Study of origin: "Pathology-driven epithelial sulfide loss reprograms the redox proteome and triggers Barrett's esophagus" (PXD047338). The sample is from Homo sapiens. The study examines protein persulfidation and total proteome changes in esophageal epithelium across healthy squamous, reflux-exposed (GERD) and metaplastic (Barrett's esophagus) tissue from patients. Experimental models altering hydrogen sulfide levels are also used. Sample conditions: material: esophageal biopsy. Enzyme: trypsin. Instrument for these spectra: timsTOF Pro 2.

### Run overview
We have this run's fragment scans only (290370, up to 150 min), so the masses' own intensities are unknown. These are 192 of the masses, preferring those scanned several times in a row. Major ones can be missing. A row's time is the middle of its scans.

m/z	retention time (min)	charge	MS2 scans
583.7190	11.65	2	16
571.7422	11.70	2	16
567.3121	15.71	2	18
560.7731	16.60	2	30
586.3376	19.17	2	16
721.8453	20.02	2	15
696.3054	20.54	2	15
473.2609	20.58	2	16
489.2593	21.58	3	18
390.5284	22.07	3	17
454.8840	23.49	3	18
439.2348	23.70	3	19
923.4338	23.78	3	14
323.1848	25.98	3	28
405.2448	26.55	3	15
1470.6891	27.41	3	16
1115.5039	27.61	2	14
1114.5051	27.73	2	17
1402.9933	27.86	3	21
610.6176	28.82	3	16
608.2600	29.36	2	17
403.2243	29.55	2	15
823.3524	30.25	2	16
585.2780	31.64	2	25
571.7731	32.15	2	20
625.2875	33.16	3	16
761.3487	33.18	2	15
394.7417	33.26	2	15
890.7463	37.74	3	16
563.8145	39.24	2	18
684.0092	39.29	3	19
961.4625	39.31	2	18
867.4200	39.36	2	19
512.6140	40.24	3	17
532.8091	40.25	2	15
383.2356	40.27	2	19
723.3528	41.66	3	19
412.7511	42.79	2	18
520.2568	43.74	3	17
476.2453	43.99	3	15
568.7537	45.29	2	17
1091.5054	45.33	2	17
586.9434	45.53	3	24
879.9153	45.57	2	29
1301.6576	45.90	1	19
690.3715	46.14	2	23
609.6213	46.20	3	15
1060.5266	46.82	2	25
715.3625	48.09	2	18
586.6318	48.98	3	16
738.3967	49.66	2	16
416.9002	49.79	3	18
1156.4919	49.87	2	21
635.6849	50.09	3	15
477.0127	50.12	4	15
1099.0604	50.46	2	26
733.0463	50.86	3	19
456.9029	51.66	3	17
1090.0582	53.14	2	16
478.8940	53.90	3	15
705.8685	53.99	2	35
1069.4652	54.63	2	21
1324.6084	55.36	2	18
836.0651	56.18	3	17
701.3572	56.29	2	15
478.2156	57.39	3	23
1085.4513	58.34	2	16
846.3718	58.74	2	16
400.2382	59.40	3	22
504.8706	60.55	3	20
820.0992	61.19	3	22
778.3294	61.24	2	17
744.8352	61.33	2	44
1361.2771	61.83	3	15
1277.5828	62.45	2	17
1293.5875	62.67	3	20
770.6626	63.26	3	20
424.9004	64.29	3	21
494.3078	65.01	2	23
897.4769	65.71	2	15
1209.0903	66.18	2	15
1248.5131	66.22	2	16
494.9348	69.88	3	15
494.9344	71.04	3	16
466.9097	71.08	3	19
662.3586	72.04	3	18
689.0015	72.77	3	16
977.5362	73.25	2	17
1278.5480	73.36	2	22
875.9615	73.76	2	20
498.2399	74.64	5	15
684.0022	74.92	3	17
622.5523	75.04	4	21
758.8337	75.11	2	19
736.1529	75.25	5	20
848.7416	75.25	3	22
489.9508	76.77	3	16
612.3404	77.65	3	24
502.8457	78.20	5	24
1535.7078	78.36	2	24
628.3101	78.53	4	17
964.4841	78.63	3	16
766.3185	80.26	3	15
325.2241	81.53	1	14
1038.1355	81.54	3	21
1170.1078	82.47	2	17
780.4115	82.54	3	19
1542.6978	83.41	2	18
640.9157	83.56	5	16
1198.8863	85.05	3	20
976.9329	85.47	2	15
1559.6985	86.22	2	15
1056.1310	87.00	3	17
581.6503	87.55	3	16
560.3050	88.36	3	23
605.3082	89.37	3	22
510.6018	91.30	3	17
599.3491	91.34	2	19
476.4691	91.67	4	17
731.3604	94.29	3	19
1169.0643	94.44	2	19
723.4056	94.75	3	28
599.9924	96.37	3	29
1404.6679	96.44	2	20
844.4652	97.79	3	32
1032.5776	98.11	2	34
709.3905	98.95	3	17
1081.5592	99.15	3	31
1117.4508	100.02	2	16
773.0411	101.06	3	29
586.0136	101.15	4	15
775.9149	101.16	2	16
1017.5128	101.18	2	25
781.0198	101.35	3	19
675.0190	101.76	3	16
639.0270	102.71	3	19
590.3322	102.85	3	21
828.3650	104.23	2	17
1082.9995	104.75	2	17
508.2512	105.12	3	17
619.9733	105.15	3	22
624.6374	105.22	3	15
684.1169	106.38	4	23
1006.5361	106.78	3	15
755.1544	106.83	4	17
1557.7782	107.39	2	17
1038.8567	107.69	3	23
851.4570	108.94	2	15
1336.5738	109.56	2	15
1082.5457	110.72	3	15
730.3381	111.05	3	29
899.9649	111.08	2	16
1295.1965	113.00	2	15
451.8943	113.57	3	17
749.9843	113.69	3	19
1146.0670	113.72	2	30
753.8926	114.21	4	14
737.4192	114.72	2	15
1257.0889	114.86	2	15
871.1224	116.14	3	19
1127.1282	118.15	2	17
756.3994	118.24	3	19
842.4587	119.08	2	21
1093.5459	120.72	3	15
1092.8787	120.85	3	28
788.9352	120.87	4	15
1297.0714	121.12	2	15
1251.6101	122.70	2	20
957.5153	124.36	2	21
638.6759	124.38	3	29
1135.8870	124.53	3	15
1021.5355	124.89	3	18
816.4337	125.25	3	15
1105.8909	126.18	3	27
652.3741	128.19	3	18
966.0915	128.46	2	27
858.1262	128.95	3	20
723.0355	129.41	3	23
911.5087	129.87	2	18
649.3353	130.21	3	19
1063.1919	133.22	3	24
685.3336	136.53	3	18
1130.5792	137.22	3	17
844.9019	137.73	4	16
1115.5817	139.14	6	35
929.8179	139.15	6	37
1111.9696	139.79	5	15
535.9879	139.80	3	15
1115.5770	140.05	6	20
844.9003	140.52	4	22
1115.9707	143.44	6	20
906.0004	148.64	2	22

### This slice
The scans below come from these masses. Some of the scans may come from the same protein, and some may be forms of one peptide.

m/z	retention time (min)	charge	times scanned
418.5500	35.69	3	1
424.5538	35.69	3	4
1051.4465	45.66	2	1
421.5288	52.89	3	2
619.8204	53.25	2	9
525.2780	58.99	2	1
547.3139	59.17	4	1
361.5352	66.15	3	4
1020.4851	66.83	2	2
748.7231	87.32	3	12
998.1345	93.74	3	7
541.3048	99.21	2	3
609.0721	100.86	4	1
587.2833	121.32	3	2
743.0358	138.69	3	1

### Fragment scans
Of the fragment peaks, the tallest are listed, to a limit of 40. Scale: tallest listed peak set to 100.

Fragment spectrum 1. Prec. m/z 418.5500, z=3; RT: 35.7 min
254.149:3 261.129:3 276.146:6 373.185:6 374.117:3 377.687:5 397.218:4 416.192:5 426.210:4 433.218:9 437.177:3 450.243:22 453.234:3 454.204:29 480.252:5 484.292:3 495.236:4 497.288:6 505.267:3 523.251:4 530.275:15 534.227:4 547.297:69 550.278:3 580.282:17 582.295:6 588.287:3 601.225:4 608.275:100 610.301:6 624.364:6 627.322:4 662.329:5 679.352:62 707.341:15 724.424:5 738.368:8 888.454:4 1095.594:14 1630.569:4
Labelled peaks:
254.149: internal PGV
373.185: internal PFQ
426.210: a4
433.218: y3-NH3
437.177: b4-NH3
450.243: y3
454.204: b4
530.275: y4-NH3
534.227: b5-NH3
547.297: y4
580.282: a6
608.275: b6
627.322: parent(2+)
679.352: a7
707.341: b7
First choice: [Glu->pyro-Glu]-EERGPGVPFQR (35%) or something else (65%)

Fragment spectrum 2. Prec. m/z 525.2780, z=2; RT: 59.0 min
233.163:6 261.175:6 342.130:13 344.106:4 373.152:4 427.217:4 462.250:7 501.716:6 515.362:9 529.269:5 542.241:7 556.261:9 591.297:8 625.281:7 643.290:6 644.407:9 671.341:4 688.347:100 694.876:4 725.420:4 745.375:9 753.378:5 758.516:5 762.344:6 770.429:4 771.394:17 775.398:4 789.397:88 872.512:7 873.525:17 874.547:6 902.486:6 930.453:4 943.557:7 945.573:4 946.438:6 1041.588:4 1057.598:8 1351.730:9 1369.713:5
Labelled peaks:
233.163: a2
342.130: internal PED
462.250: y4
542.241: internal PEDLS
591.297: y5
688.347: y6
771.394: y7-H2O
789.397: y7
902.486: y8
First choice: FITPEDLSK (99%)
Likely also present: ALEEANADLEVKIR, 3+, precursor 524.29. Ions: y4 515.362, y5 644.407, y7 872.512, y8 943.557, y9 1057.598

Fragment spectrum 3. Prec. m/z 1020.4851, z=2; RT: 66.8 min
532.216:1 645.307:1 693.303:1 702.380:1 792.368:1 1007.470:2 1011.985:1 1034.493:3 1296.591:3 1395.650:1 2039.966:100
Labelled peaks:
645.307: b6
1011.985: parent-NH3(2+)
1034.493: y9
1296.591: y11
1395.650: y12
2039.966: parent
First choice: LDTSEVVFN[Deamidated]SKEQGSWGR (55%) or something else (45%)

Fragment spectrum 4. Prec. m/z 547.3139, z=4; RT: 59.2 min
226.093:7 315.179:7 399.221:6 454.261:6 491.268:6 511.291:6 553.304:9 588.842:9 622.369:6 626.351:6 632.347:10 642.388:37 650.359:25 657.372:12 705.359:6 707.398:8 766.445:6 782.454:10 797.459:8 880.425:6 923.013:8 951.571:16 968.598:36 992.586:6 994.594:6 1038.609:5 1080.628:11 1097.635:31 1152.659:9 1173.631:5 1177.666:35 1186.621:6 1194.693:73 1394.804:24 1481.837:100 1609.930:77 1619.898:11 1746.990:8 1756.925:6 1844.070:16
Labelled peaks:
553.304: internal PEGIR
588.842: y11-H2O(2+)
642.388: y6
650.359: internal PHKSSL
705.359: b6
951.571: y9-NH3
968.598: y9
1080.628: y10-NH3
1097.635: y10
1177.666: y11-NH3
1194.693: y11
1394.804: y13
1481.837: y14
1609.930: y15
1746.990: y16
First choice: [Acetyl]-SNVPHKSSLPEGIRPGTVLR (90%)

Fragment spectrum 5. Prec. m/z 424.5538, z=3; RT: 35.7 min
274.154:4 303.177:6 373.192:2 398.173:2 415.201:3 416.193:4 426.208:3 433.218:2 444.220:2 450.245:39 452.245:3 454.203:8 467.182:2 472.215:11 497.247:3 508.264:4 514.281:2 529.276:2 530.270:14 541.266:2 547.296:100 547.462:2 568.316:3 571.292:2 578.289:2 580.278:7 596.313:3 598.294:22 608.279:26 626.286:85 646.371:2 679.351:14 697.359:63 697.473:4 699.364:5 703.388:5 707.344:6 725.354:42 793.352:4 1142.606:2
Labelled peaks:
274.154: y4(2+)
303.177: y2
398.173: b3-NH3
415.201: b3
433.218: y3-NH3
444.220: a4
450.245: y3
454.203: b4-H2O
472.215: b4
530.270: y4-NH3
547.296: y4
598.294: a6
608.279: b6-H2O
626.286: b6
646.371: y5
697.359: a7
703.388: y6
707.344: b7-H2O
725.354: b7
1142.606: y10
First choice: EERGPGVPFQR (99%)

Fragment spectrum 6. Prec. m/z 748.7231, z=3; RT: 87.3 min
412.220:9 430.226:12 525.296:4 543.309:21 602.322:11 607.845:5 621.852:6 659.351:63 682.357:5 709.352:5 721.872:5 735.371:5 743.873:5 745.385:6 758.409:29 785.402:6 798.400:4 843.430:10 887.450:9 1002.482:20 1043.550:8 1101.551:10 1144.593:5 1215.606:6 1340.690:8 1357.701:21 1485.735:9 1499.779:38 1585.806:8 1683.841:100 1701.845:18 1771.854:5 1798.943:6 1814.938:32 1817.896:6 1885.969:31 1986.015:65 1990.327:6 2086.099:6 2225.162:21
Labelled peaks: none made
First choice: not identified

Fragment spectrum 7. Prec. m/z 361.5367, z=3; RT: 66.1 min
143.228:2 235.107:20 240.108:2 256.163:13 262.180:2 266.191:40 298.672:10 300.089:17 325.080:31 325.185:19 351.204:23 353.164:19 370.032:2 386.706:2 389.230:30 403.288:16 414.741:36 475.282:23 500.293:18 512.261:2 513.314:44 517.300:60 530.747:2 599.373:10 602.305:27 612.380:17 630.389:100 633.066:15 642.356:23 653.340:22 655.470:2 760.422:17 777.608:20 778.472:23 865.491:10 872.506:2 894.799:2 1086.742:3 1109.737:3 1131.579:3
Labelled peaks:
389.230: y6(2+)
517.300: y4
612.380: y5-H2O
630.389: y5
760.422: y6-NH3
First choice: FASFIDKVR (30%) or something else (70%)

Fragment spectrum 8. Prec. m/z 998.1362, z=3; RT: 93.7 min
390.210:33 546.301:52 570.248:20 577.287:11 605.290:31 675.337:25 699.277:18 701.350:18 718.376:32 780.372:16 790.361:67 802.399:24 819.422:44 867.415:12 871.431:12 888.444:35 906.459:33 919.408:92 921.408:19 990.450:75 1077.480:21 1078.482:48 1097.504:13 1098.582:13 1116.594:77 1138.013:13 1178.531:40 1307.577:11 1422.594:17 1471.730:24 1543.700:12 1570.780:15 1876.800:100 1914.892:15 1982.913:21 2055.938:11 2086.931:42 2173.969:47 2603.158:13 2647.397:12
Labelled peaks:
390.210: y3
546.301: y5
605.290: b5
675.337: y6
699.277: internal PEEVDE
701.350: b6-NH3
718.376: b6
790.361: y7
802.399: b7-NH3
819.422: b7
888.444: b8-H2O
906.459: b8
919.408: y8
990.450: y9
1077.480: y10
1078.482: y20-H2O(2+)
1098.582: b10-H2O
1116.594: b10
1138.013: y21(2+)
1178.531: y11
1307.577: y12
1422.594: y13
1471.730: b13
1570.780: b14
1876.800: y17
2055.938: b19-H2O
2086.931: y19
2173.969: y20
2603.158: b24
First choice: VLDNYLTSPLPEEVDETSAEDEGVSQR (99%)

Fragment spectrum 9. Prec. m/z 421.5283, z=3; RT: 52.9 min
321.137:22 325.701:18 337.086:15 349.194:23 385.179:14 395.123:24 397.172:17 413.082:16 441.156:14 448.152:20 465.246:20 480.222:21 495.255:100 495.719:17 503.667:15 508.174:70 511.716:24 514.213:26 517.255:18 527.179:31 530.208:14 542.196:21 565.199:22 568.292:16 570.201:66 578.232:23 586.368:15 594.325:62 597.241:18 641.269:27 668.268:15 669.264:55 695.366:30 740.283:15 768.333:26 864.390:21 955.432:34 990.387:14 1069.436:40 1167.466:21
Labelled peaks:
441.156: b4
495.255: y4
570.201: b5
594.325: y5
641.269: a6
669.264: b6
768.333: b7
First choice: LDTSEVVFNSK and an aluminium ion in place of three protons (+23.958 Da), position not fixed by the fragments (30%) or something else (70%)

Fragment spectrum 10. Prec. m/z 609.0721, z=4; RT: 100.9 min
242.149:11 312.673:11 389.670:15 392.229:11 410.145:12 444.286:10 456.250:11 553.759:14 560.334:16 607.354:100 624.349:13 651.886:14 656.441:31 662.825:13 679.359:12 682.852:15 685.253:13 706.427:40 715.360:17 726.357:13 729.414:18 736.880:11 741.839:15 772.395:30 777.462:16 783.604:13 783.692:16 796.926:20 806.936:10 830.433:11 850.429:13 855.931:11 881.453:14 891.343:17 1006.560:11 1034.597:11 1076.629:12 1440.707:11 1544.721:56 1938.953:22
Labelled peaks:
444.286: y4
607.354: y5
706.427: y6
777.462: y7
855.931: b16-NH3(2+)
1076.629: y10
First choice: DRPFM[Oxidation]GGQKPNLADLAVYGVLR (60%) or something else (40%)

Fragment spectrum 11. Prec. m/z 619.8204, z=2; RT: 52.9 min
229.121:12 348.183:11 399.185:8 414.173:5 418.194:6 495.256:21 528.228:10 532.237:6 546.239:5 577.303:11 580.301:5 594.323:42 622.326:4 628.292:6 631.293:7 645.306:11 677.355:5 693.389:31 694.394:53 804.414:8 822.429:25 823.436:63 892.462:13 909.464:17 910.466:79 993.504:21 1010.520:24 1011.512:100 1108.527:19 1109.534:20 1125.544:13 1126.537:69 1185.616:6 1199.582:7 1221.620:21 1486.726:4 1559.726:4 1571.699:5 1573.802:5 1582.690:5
Labelled peaks:
229.121: b2
348.183: y3
399.185: b4-H2O
495.256: y4
528.228: b5-H2O
546.239: b5
577.303: y5-NH3
594.323: y5
645.306: b6
693.389: y6
804.414: y7-H2O
822.429: y7
909.464: y8
993.504: y9-NH3
1010.520: y9
1108.527: y10-NH3
1109.534: y10-NH3 isotope
1125.544: y10
First choice: LDTSEVVFNSK (99%)

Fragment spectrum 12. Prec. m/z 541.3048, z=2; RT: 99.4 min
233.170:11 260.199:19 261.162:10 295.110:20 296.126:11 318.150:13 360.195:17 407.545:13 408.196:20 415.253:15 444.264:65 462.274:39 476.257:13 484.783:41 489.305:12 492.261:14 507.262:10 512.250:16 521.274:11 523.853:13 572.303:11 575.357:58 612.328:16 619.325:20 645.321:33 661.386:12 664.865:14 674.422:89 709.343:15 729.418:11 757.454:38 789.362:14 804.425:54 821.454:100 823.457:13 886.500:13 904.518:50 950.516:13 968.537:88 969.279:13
Labelled peaks:
260.199: y2
261.162: b2
295.110: internal FM[Oxidation]
360.195: internal M[Oxidation]VL
408.196: b3
444.264: y3-H2O
462.274: y3
476.257: y7-NH3(2+)
507.262: b4
575.357: y4
674.422: y5
804.425: b6-H2O
821.454: y6
968.537: y7
First choice: LFM[Oxidation]VLW[Oxidation]LK (90%)

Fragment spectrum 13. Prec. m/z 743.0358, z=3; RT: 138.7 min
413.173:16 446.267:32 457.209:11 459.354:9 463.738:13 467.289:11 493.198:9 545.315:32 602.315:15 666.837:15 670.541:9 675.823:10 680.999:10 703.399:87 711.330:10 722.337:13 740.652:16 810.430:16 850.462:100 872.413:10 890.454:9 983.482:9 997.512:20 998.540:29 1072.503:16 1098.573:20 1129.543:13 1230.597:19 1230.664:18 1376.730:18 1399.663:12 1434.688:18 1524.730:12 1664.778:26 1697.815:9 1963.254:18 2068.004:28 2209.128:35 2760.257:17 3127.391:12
Labelled peaks:
446.267: y4
703.399: y7
810.430: b8
850.462: y8
997.512: y9
1098.573: y10
1129.543: b11
1230.597: b12
1399.663: y13-H2O
1524.730: b14
1664.778: b16-H2O
1697.815: y16-NH3
First choice: IKVGDPAEDFGTFFSAVIDAK (90%)

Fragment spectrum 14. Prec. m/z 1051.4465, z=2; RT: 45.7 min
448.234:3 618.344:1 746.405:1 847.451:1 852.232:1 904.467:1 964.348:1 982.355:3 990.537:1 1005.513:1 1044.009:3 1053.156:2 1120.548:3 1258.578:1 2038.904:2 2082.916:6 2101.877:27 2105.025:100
Labelled peaks:
448.234: y4
618.344: y6
746.405: y7
852.232: b7-NH3
904.467: y9
964.348: b8-H2O
982.355: b8
1005.513: y10
1120.548: y11
2101.877: parent
First choice: SDM[Oxidation]M[Oxidation]EENIDTSAQAVAETK (90%)

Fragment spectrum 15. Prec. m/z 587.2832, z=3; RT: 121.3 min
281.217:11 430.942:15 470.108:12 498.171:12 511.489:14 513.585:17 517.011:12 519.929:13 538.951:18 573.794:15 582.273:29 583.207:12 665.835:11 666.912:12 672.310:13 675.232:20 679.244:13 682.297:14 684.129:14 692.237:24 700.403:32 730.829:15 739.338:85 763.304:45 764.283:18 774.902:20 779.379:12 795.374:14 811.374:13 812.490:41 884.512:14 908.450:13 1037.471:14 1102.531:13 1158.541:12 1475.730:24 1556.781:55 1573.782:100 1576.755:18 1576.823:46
Labelled peaks:
583.207: b5
665.835: y12(2+)
682.297: b6
739.338: y7
779.379: y14-NH3(2+)
795.374: b7
908.450: b8
1556.781: y14-H2O
First choice: GQPFEVLIIASDDGFK + an aluminium ion in place of three protons (+23.958 Da) (site open) (40%) or something else (60%)

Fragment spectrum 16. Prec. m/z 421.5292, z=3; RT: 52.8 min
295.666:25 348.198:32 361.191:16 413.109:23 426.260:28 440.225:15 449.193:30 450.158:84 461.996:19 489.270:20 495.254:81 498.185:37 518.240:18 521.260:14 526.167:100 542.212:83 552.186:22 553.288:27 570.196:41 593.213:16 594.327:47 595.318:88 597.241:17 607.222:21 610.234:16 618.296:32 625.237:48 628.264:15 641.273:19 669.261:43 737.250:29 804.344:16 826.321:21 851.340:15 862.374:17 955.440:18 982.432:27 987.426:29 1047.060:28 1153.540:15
Labelled peaks:
495.254: y4
552.186: b5-H2O
570.196: b5
594.327: y5
641.273: a6
669.261: b6
First choice: LDTSEVVFNSK plus an aluminium ion in place of three protons (+23.958 Da), site not determined (40%) or something else (60%)

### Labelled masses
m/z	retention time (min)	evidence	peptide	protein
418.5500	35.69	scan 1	[Glu->pyro-Glu]-EERGPGVPFQR (only a guess)	LGALS7, if the peptide is right
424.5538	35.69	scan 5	EERGPGVPFQR	LGALS7
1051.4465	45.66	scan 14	SDM[Oxidation]M[Oxidation]EENIDTSAQAVAETK	HMGN5
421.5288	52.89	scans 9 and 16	LDTSEVVFNSK with an aluminium ion in place of three protons (+23.958 Da) (unlocalised) (only a guess)	LGALS7, if the peptide is right
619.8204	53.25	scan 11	LDTSEVVFNSK	LGALS7
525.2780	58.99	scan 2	FITPEDLSK	HSPA4L
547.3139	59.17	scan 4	[Acetyl]-SNVPHKSSLPEGIRPGTVLR	LGALS7
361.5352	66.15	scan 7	FASFIDKVR (only a guess)	KRT6A (or a close relative), a contaminant, if the peptide is right
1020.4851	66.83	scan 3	LDTSEVVFN[Deamidated]SKEQGSWGR (uncertain)	LGALS7, if the peptide is right
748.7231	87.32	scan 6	unlabelled	-
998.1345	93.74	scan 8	VLDNYLTSPLPEEVDETSAEDEGVSQR	CLIC1
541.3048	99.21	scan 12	LFM[Oxidation]VLW[Oxidation]LK	CLIC1
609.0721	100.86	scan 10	DRPFM[Oxidation]GGQKPNLADLAVYGVLR (uncertain)	PTGES2, if the peptide is right
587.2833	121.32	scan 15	GQPFEVLIIASDDGFK and an aluminium ion in place of three protons (+23.958 Da), position not fixed by the fragments (only a guess)	LGALS7, if the peptide is right
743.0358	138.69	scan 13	IKVGDPAEDFGTFFSAVIDAK	ALDH4A1

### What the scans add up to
- Scans 4, 5 and 11: 3 peptides of Galectin-7 (LGALS7, P47929). These scans cover residues 2-21, 55-65 and 73-83 of its 136 residues. Scans 1, 3, 9, 15 and 16 may belong here too.
- Scans 8 and 12: 2 peptides of Chloride intracellular channel protein 1 (CLIC1, O00299). These scans cover residues 30-37 and 139-165 of its 241 residues.